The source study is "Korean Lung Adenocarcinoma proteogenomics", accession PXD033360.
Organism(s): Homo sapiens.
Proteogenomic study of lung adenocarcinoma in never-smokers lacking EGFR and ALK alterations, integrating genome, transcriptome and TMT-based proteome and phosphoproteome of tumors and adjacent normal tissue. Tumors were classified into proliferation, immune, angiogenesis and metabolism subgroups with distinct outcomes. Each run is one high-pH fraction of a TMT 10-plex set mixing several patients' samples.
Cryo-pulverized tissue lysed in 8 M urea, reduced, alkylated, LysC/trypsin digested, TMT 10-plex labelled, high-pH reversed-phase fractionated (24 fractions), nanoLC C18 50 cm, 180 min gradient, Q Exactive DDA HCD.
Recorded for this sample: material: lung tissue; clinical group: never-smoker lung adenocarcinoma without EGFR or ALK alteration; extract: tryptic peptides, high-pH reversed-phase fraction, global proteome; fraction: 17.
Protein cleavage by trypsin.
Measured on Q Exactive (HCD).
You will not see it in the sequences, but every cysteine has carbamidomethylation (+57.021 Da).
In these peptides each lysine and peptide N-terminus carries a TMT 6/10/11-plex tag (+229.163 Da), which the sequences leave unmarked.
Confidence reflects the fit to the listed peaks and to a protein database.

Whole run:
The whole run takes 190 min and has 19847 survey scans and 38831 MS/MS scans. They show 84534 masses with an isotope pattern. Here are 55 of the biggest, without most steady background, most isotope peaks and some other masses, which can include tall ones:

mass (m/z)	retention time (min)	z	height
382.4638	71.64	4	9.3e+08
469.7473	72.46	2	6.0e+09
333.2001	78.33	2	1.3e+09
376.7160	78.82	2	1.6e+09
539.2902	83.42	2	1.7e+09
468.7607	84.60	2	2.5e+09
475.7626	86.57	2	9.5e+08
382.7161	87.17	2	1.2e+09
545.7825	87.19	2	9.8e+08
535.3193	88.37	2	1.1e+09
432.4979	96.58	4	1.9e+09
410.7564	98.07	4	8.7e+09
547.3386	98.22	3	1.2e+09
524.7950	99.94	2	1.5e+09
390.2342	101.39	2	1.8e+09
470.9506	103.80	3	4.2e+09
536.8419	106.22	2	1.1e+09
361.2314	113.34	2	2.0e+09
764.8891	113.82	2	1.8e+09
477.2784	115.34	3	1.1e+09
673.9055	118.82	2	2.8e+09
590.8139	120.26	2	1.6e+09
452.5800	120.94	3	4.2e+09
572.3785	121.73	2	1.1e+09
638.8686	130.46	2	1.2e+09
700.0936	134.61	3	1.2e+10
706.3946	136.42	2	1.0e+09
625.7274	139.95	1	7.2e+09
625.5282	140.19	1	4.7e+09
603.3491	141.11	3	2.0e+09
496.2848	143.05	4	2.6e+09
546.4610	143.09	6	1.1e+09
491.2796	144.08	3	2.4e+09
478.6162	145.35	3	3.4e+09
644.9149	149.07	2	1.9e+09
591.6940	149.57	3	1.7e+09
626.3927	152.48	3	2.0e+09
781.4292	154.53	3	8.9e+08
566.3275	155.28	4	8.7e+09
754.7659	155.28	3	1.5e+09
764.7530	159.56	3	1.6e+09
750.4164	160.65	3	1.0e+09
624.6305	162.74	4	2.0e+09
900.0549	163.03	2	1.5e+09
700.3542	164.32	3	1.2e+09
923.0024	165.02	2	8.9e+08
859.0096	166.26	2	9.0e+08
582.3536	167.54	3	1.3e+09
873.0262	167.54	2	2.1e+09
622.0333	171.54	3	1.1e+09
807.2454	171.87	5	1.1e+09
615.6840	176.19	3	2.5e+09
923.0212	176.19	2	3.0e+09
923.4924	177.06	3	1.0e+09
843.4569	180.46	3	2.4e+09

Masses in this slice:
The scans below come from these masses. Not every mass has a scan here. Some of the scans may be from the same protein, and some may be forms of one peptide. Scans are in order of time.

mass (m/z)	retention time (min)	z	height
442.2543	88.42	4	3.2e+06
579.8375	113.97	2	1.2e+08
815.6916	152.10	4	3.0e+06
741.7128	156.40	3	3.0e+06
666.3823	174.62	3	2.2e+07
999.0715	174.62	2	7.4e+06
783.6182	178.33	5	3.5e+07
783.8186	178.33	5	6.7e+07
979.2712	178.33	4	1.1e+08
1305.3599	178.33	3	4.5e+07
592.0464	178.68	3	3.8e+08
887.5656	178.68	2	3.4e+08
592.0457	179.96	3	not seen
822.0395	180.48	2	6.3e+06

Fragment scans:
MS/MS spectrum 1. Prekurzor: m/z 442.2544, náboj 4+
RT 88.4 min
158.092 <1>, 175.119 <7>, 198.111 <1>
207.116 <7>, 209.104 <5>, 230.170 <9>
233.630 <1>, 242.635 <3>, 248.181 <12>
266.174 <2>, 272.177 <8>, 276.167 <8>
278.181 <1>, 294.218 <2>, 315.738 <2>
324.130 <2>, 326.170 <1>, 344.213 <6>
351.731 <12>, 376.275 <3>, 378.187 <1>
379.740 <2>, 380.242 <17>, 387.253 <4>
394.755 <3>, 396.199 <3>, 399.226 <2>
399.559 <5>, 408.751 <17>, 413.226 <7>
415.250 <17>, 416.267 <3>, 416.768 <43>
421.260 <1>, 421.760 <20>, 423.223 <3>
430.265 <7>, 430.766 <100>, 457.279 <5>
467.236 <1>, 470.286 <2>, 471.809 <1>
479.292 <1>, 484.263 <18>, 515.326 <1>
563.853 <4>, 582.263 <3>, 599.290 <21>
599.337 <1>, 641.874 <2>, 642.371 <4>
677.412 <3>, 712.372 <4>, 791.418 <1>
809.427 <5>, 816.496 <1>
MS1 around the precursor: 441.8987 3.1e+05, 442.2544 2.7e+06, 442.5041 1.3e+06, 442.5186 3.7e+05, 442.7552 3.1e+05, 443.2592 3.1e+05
Ranked matches:
- KDGTPPIDAHTR (confident)
From: Transforming growth factor-beta-induced protein ig-h3 (TGFBI, Q15582)
Annotated peaks: 430.766 -> b4^2, 599.290 -> y5, 421.760 -> b4-H2O^2, 484.263 -> y4, 380.242 -> b3^2, 351.731 -> b2^2, 230.170 -> cleaved tag, 276.167 -> y2, 207.116 -> y3^2, 175.119 -> y1, 413.226 -> y3, 809.427 -> y7, 209.104 -> AH internal, 712.372 -> y6, 242.635 -> y4^2, 396.199 -> y3-NH3, 423.223 -> PPID internal, 582.263 -> y5-NH3, 641.874 -> b8^2, 324.130 -> DAH internal, 294.218 -> b1^2, 470.286 -> b5-H2O^2, 479.292 -> b5^2, 198.111 -> y3-H2O^2, 467.236 -> y4-NH3, 791.418 -> y7-H2O, 158.092 -> y1-NH3, 326.170 -> PID internal, 233.630 -> y4-H2O^2

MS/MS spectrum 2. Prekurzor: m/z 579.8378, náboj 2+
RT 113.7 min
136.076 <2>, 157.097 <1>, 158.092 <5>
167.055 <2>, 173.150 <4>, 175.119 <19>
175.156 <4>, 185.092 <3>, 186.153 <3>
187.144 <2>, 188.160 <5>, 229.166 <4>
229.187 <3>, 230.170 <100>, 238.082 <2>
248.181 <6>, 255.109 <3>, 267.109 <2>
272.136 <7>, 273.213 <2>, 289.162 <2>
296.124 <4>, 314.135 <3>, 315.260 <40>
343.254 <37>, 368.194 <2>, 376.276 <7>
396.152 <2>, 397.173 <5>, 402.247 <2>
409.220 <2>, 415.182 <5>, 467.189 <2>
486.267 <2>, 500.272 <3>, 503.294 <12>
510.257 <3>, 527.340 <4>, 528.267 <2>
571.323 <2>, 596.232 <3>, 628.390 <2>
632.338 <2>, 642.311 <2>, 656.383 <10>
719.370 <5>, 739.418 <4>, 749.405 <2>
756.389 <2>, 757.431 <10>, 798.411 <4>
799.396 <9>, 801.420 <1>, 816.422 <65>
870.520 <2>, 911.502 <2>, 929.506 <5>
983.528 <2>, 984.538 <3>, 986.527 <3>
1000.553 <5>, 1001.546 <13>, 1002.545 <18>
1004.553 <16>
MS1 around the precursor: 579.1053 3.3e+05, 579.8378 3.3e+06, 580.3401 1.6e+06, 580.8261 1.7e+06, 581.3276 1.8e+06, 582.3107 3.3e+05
Ranked matches:
- IPSETLNR (confident)
From: Transforming growth factor-beta-induced protein ig-h3 (TGFBI, Q15582)
Annotated peaks: 230.170 -> cleaved tag, 816.422 -> y7, 315.260 -> a1, 343.254 -> b1, 175.119 -> y1, 503.294 -> y4, 656.383 -> b4, 757.431 -> b5, 799.396 -> y7-NH3, 272.136 -> y2-NH3, 415.182 -> PSET internal, 719.370 -> y6, 158.092 -> y1-NH3, 798.411 -> y7-H2O, 527.340 -> b3, 739.418 -> b5-H2O, 296.124 -> PSE-H2O internal, 185.092 -> PS internal, 314.135 -> PSE internal, 628.390 -> a4, 289.162 -> y2, 571.323 -> precursor-NH3^2, 642.311 -> PSETLN internal, 870.520 -> b6, 632.338 -> y5, 528.267 -> PSETL internal, 486.267 -> y4-NH3, 402.247 -> y3, 157.097 -> PS-CO internal

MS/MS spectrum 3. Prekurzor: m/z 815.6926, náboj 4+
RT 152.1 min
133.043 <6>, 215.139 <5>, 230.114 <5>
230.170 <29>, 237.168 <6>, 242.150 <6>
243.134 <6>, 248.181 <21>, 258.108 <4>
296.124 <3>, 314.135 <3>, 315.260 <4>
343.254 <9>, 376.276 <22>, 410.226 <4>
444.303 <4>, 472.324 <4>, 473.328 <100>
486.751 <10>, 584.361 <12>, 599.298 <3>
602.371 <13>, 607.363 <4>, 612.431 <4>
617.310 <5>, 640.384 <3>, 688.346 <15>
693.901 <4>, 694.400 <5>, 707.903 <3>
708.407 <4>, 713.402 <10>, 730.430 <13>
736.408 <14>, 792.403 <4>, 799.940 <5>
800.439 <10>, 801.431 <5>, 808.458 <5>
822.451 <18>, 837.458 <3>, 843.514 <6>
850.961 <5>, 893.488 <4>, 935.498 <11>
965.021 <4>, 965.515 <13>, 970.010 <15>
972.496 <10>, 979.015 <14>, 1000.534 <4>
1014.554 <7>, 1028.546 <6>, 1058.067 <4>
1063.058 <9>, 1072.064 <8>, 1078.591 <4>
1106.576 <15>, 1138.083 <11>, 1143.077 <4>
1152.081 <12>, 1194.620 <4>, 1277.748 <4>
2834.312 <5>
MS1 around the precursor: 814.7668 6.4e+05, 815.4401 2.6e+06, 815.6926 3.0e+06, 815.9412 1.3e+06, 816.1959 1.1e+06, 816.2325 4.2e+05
Ranked matches:
- ITYETQISPRPQPESVSCILQEPK selected as M+1 (confident)
From: Inhibitor of nuclear factor kappa-B kinase subunit beta (IKBKB, O14920)
Annotated peaks: 473.328 -> y2, 230.170 -> cleaved tag, 376.276 -> y1, 822.451 -> b12^2, 970.010 -> b15-H2O^2, 979.015 -> b15^2, 736.408 -> b4, 965.515 -> b6, 602.371 -> y3, 730.430 -> y4, 1152.081 -> b18^2, 584.361 -> y3-H2O, 935.498 -> b14^2, 713.402 -> y4-NH3, 1063.058 -> b17-H2O^2, 343.254 -> b1, 1072.064 -> b17^2, 242.150 -> QI internal, 237.168 -> y2^2, 1028.546 -> b16^2, 843.514 -> y5, 133.043 -> immonium C(cam), 230.114 -> TQ internal, 607.363 -> b3, 258.108 -> QE internal, 444.303 -> b2, 1078.591 -> b7, 1143.077 -> b18-H2O^2, 315.260 -> a1, 314.135 -> PES internal, 296.124 -> PES-H2O internal, 837.458 -> b5

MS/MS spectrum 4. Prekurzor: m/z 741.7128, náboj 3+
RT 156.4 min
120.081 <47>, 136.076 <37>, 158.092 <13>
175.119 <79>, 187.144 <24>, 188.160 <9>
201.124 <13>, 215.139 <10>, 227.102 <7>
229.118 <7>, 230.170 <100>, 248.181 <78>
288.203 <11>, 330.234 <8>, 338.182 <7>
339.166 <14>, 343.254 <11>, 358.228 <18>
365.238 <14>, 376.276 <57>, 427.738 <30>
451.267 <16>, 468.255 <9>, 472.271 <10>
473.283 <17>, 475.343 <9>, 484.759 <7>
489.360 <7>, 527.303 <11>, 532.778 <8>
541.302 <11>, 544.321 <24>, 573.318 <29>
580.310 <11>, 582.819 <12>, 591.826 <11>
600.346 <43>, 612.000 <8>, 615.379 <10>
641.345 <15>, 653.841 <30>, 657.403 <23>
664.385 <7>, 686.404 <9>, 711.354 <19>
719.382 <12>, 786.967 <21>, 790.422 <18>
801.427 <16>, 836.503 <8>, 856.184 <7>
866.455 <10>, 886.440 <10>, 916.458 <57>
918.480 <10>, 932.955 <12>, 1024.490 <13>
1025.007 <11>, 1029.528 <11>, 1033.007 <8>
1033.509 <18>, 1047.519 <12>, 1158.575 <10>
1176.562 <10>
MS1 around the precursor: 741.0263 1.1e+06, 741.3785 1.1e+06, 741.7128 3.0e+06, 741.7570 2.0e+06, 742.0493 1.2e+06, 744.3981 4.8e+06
Ranked matches:
- QGGTLDDLEEQARELYR selected as M+1 (confident)
From: Inhibitor of nuclear factor kappa-B kinase subunit beta (IKBKB, O14920)
Annotated peaks: 230.170 -> cleaved tag, 175.119 -> y1, 916.458 -> b7, 136.076 -> immonium Y, 653.841 -> y10^2, 573.318 -> b4, 711.354 -> y11^2, 358.228 -> b1, 790.422 -> y6-NH3, 451.267 -> y3, 801.427 -> b6, 158.092 -> y1-NH3, 932.955 -> y16^2, 1047.519 -> y8-NH3, 719.382 -> y5-NH3, 580.310 -> y4, 472.271 -> b3, 1176.562 -> y9-NH3, 1158.575 -> b9, 918.480 -> y7-NH3, 886.440 -> b14^2, 468.255 -> y7^2, 686.404 -> b5, 330.234 -> a1, 532.778 -> y8^2, 338.182 -> y2

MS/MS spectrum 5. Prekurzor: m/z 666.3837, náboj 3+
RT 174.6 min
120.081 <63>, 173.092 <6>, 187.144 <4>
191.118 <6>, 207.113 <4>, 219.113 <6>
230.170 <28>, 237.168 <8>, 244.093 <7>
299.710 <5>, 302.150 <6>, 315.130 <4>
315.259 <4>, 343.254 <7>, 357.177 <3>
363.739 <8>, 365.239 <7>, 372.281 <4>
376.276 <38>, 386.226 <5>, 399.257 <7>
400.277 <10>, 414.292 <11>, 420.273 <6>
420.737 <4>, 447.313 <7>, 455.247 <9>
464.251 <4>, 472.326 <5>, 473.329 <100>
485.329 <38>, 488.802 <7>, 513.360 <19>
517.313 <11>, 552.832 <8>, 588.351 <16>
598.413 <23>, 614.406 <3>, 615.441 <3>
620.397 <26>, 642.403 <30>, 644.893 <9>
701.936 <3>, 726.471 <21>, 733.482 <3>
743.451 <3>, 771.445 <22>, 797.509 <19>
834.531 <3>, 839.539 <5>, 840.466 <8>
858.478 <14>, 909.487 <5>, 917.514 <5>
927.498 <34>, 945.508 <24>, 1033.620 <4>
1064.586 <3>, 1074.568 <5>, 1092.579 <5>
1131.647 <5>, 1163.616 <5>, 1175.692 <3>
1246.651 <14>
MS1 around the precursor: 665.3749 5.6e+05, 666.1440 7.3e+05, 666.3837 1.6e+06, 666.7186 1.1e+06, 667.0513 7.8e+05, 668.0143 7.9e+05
Ranked matches:
- GLLEESSFATLFPK (confident)
From: KRR1 small subunit processome component homolog (KRR1, Q13601)
Annotated peaks: 473.329 -> y2, 120.081 -> immonium F, 376.276 -> y1, 927.498 -> b7-H2O, 642.403 -> b4, 230.170 -> cleaved tag, 620.397 -> y3, 945.508 -> b7, 771.445 -> b5, 513.360 -> b3, 858.478 -> b6, 1246.651 -> b10-H2O, 400.277 -> b2, 237.168 -> y2^2, 840.466 -> b6-H2O, 219.113 -> FA internal, 191.118 -> FA-CO internal, 173.092 -> AT internal, 1092.579 -> b8, 1163.616 -> b9, 917.514 -> a7, 1074.568 -> b8-H2O, 372.281 -> a2, 743.451 -> a5, 733.482 -> y4, 834.531 -> y5, 1064.586 -> a8, 614.406 -> a4

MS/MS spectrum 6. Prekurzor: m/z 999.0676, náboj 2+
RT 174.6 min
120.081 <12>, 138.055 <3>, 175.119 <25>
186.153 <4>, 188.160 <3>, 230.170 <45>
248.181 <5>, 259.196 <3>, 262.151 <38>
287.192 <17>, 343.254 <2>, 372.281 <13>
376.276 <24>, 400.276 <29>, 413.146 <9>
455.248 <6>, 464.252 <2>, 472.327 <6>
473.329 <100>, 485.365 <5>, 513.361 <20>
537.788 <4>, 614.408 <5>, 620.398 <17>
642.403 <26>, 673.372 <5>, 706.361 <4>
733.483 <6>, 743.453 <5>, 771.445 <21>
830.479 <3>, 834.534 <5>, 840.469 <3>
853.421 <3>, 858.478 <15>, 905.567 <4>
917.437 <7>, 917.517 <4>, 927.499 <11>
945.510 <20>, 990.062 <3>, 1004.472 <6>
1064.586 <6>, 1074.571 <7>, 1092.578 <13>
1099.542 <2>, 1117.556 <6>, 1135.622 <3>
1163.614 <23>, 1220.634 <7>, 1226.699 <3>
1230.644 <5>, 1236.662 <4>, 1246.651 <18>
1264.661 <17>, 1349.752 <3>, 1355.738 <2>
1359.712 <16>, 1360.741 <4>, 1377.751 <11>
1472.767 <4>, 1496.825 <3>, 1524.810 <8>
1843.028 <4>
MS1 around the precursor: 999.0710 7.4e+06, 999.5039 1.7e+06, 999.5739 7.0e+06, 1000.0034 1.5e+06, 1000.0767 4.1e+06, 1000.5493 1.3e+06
The same neutral mass as scan 5, at another charge and at about the same time. The peaks in common include scan 5's b7, b8, b9, y1, y2, y3, y4 and y5.
Ranked matches:
- GLLEESSFATLFPK (confident)
From: KRR1 small subunit processome component homolog (KRR1, Q13601)
Annotated peaks: 473.329 -> y2, 230.170 -> cleaved tag, 400.276 -> b2, 642.403 -> b4, 376.276 -> y1, 1163.614 -> b9, 771.445 -> b5, 513.361 -> b3, 945.510 -> b7, 1246.651 -> b10-H2O, 620.398 -> y3, 1264.661 -> b10, 287.192 -> b1, 858.478 -> b6, 372.281 -> a2, 1092.578 -> b8, 120.081 -> immonium F, 1377.751 -> b11, 927.499 -> b7-H2O, 1524.810 -> b12, 1074.571 -> b8-H2O, 1064.586 -> a8, 733.483 -> y4, 614.408 -> a4, 485.365 -> a3, 743.453 -> a5, 834.534 -> y5, 1236.662 -> a10, 917.517 -> a7, 905.567 -> y6, 990.062 -> precursor-H2O^2, 1226.699 -> y9, 1349.752 -> a11, 1496.825 -> a12, 1135.622 -> a9, 840.469 -> b6-H2O, 830.479 -> a6, 259.196 -> a1, 1355.738 -> y10

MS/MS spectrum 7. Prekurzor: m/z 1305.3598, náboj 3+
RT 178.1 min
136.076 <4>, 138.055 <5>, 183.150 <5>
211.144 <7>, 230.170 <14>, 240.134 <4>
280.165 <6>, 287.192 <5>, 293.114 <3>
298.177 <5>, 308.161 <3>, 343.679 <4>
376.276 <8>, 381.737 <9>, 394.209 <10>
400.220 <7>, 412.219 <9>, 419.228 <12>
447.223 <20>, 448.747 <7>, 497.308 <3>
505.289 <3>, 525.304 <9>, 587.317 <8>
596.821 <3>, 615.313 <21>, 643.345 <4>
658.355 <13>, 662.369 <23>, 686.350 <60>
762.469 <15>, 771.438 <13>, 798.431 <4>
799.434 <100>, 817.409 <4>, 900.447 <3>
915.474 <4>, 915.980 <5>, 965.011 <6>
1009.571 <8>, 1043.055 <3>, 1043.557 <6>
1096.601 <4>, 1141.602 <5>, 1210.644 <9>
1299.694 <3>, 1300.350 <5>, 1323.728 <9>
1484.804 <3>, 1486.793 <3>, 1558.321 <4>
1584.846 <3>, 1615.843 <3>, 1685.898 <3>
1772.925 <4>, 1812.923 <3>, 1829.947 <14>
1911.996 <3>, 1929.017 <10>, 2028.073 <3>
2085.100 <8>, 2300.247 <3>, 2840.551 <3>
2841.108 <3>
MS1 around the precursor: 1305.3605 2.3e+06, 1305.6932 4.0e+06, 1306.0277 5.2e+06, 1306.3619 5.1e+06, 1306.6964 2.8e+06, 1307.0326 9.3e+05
Ranked matches:
- GCPAALPLSNLYETLGVVGSTTTQLYTDRTEK (confident)
From: Transforming growth factor-beta-induced protein ig-h3 (TGFBI, Q15582)
Annotated peaks: 799.434 -> b6, 686.350 -> b5, 615.313 -> b4, 447.223 -> b2, 762.469 -> y4, 230.170 -> cleaved tag, 658.355 -> a5, 771.438 -> a6, 419.228 -> a2, 1929.017 -> y15, 525.304 -> PLSNL internal, 1210.644 -> b10, 412.219 -> PLSN internal, 381.737 -> y4^2, 1323.728 -> b11, 376.276 -> y1, 587.317 -> a4, 1009.571 -> b8, 211.144 -> LP internal, 965.011 -> y15^2, 280.165 -> PLS-H2O internal, 1043.557 -> y17^2 13C, 298.177 -> PLS internal, 915.980 -> y14^2 13C, 183.150 -> LP-CO internal, 287.192 -> b1, 1141.602 -> y7, 1772.925 -> y13, 240.134 -> PAA internal, 1558.321 -> y26^2, 915.474 -> y14^2, 1096.601 -> b9, 136.076 -> immonium Y, 1584.846 -> y11, 1299.694 -> precursor-NH3^3, 293.114 -> YE internal, 1685.898 -> y12, 1615.843 -> b13, 1486.793 -> b12, 1043.055 -> y17^2, 1911.996 -> y15-NH3, 2028.073 -> y16

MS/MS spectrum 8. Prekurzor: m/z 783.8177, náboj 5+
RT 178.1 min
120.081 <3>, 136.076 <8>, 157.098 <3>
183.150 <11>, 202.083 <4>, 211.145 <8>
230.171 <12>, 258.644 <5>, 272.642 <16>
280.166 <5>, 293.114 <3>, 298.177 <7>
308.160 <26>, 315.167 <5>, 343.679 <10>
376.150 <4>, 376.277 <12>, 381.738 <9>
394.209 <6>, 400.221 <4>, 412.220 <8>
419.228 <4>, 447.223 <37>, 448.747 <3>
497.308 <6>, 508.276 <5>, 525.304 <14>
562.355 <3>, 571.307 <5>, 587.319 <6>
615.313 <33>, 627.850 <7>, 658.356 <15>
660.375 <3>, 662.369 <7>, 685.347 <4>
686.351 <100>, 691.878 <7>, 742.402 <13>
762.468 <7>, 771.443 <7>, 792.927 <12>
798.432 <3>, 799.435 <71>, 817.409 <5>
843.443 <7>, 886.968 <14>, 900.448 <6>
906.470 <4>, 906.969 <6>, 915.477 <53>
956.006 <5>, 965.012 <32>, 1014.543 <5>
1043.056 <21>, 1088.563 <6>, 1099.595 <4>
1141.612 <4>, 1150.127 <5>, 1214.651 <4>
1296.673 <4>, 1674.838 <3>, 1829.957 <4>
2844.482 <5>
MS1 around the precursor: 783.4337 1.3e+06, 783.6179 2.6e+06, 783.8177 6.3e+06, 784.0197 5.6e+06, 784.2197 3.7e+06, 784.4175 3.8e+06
Ranked matches:
- GCPAALPLSNLYETLGVVGSTTTQLYTDRTEK selected as M+1 (confident)
From: Transforming growth factor-beta-induced protein ig-h3 (TGFBI, Q15582)
Annotated peaks: 686.351 -> b5, 799.435 -> b6, 915.477 -> y14^2, 447.223 -> b2, 615.313 -> b4, 965.012 -> y15^2, 1043.056 -> y17^2, 658.356 -> a5, 525.304 -> PLSNL internal, 886.968 -> y13^2, 742.402 -> y10^2, 376.277 -> y1, 792.927 -> y11^2, 230.171 -> cleaved tag, 183.150 -> LP-CO internal, 381.738 -> y4^2, 211.145 -> LP internal, 412.220 -> PLSN internal, 136.076 -> immonium Y, 771.443 -> a6, 843.443 -> y12^2, 762.468 -> y4, 298.177 -> PLS internal, 691.878 -> y9^2, 627.850 -> y8^2, 587.319 -> a4, 906.969 -> y14-NH3^2, 1014.543 -> y16^2, 280.166 -> PLS-H2O internal, 571.307 -> y7^2, 1150.127 -> y19^2, 956.006 -> y15-H2O^2, 315.167 -> LSN internal, 1141.612 -> y7, 906.470 -> y14-H2O^2, 1099.595 -> y18^2, 1214.651 -> y20^2, 202.083 -> SN internal, 419.228 -> a2, 1829.957 -> b15, 157.098 -> GV internal, 293.114 -> YE internal

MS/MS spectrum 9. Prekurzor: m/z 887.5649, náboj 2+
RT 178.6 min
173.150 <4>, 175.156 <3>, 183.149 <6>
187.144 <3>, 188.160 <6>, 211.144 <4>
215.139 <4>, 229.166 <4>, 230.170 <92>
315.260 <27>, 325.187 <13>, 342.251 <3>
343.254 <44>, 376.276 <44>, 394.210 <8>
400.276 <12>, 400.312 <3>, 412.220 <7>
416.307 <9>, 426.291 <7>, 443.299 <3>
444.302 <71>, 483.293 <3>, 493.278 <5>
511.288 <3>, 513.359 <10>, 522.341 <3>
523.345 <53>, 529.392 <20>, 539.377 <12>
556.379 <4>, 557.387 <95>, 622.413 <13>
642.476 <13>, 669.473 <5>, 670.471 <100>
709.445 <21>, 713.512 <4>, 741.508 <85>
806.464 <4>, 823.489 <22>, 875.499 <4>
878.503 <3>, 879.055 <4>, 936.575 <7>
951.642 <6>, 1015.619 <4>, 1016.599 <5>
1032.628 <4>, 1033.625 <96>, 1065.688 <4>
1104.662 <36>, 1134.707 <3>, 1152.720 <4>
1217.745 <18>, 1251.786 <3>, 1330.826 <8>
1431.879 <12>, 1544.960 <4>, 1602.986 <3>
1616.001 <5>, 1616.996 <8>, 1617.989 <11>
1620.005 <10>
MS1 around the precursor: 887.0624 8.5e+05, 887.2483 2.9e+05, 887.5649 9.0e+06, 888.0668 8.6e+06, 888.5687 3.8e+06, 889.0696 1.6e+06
Ranked matches:
- LTLLAPLNSVFK (confident)
From: Transforming growth factor-beta-induced protein ig-h3 (TGFBI, Q15582)
Annotated peaks: 670.471 -> b4, 1033.625 -> y7, 557.387 -> b3, 230.170 -> cleaved tag, 741.508 -> b5, 444.302 -> b2, 523.345 -> y2, 343.254 -> b1, 376.276 -> y1, 1104.662 -> y8, 315.260 -> a1, 823.489 -> y5, 709.445 -> y4, 529.392 -> a3, 1217.745 -> y9, 642.476 -> a4, 325.187 -> PLN internal, 622.413 -> y3, 1431.879 -> y11, 539.377 -> b3-H2O, 416.307 -> a2, 1330.826 -> y10, 936.575 -> y6, 412.220 -> PLNS internal, 426.291 -> b2-H2O, 951.642 -> b7, 183.149 -> PL-CO internal, 1016.599 -> y7-NH3, 215.139 -> TL internal, 1015.619 -> y7-H2O, 1065.688 -> b8, 879.055 -> precursor-NH3^2, 1152.720 -> b9, 713.512 -> a5, 211.144 -> PL internal, 806.464 -> y5-NH3, 511.288 -> PLNSV internal, 1251.786 -> b10, 187.144 -> TL-CO internal, 1134.707 -> b9-H2O

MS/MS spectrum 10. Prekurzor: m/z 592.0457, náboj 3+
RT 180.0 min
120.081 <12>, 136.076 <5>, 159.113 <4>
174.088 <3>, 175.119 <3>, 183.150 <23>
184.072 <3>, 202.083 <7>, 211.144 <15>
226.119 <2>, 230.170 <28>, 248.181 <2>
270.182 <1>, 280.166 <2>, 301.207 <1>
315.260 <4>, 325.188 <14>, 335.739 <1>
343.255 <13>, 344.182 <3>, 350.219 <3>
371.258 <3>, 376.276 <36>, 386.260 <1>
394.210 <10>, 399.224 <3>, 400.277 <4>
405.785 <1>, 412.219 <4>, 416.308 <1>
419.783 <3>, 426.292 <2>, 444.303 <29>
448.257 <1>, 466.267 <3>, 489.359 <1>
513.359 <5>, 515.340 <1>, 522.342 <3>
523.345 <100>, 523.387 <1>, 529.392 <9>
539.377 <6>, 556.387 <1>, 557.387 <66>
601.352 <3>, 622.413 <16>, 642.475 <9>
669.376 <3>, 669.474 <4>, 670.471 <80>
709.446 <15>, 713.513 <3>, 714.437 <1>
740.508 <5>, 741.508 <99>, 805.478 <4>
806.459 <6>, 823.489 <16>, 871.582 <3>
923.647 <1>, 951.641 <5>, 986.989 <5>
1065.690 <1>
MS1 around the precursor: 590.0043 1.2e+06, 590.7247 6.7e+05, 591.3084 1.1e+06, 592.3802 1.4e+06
The same neutral mass as scan 9, at another charge. The peaks in common include that scan's b5, b7, b8, y1, y2, y3, y4 and y5.
Ranked matches:
- LTLLAPLNSVFK (confident)
From: Transforming growth factor-beta-induced protein ig-h3 (TGFBI, Q15582)
Annotated peaks: 523.345 -> y2, 741.508 -> b5, 670.471 -> b4, 557.387 -> b3, 376.276 -> y1, 444.303 -> b2, 230.170 -> cleaved tag, 183.150 -> PL-CO internal, 823.489 -> y5, 622.413 -> y3, 211.144 -> PL internal, 709.446 -> y4, 325.188 -> PLN internal, 343.255 -> b1, 120.081 -> immonium F, 529.392 -> a3, 642.475 -> a4, 202.083 -> NS internal, 539.377 -> b3-H2O, 806.459 -> y5-NH3, 951.641 -> b7, 315.260 -> a1, 412.219 -> PLNS internal, 805.478 -> y5-H2O, 713.513 -> a5, 174.088 -> NS-CO internal, 184.072 -> NS-H2O internal, 426.292 -> b2-H2O, 416.308 -> a2, 1065.690 -> b8, 923.647 -> a7

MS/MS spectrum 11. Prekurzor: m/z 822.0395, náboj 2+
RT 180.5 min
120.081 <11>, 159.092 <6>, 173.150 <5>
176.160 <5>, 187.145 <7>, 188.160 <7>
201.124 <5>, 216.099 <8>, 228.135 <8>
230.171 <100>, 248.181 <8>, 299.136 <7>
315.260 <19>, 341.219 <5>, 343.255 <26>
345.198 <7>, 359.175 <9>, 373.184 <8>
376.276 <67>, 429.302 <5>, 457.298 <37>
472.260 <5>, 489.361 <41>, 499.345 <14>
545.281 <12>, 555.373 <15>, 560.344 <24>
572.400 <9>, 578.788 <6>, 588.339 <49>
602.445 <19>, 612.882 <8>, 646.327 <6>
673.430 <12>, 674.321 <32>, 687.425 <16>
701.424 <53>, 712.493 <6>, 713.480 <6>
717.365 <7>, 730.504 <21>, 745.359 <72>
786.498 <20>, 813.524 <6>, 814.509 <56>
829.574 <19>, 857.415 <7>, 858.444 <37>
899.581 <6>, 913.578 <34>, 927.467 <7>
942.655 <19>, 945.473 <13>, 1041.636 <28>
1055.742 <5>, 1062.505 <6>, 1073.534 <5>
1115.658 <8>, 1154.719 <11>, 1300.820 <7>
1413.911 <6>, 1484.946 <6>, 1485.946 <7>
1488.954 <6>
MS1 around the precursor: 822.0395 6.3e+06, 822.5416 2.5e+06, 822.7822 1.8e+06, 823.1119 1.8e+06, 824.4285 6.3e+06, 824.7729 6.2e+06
Ranked matches:
- LNMILVQILK (confident)
From: Exportin-1 (XPO1, O14980)
Annotated peaks: 230.171 -> cleaved tag, 376.276 -> y1, 814.509 -> b5, 701.424 -> b4, 588.339 -> b3, 489.361 -> y2, 457.298 -> b2, 913.578 -> b6, 1041.636 -> b7, 343.255 -> b1, 560.344 -> a3, 730.504 -> y4, 315.260 -> a1, 602.445 -> y3, 942.655 -> y6, 829.574 -> y5, 673.430 -> a4, 1154.719 -> b8, 359.175 -> NMI internal, 228.135 -> VQ internal, 1300.820 -> y9, 713.480 -> y4-NH3, 813.524 -> precursor-NH3^2, 712.493 -> y4-H2O, 341.219 -> LVQ internal, 1055.742 -> y7, 472.260 -> NMIL internal, 429.302 -> a2

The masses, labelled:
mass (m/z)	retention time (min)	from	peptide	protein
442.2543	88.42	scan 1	KDGTPPIDAHTR	TGFBI
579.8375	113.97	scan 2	IPSETLNR	TGFBI
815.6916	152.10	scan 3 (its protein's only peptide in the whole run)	ITYETQISPRPQPESVSCILQEPK selected as M+1	IKBKB (rests on one peptide)
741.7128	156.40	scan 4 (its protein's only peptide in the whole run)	QGGTLDDLEEQARELYR selected as M+1	IKBKB (rests on one peptide)
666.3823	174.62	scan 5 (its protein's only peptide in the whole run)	GLLEESSFATLFPK	KRR1 (rests on one peptide)
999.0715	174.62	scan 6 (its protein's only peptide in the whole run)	GLLEESSFATLFPK	KRR1 (rests on one peptide)
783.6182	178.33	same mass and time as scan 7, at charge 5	GCPAALPLSNLYETLGVVGSTTTQLYTDRTEK	TGFBI
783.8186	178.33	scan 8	GCPAALPLSNLYETLGVVGSTTTQLYTDRTEK selected as M+1	TGFBI
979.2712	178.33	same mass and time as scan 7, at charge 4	GCPAALPLSNLYETLGVVGSTTTQLYTDRTEK	TGFBI
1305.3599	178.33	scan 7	GCPAALPLSNLYETLGVVGSTTTQLYTDRTEK	TGFBI
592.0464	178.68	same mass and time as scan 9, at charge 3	LTLLAPLNSVFK	TGFBI
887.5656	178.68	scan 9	LTLLAPLNSVFK	TGFBI
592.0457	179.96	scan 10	LTLLAPLNSVFK	TGFBI
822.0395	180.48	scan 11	LNMILVQILK	XPO1

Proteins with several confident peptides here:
- Scans 1, 2, 7, 8, 9 and 10: 4 peptides of Transforming growth factor-beta-induced protein ig-h3 (TGFBI, Q15582). These scans cover residues 96-127, 288-295 and 410-432 of its 683 residues.
- Scans 3 and 4: 2 peptides of Inhibitor of nuclear factor kappa-B kinase subunit beta (IKBKB, O14920). These scans cover residues 395-418 and 556-572 of its 756 residues.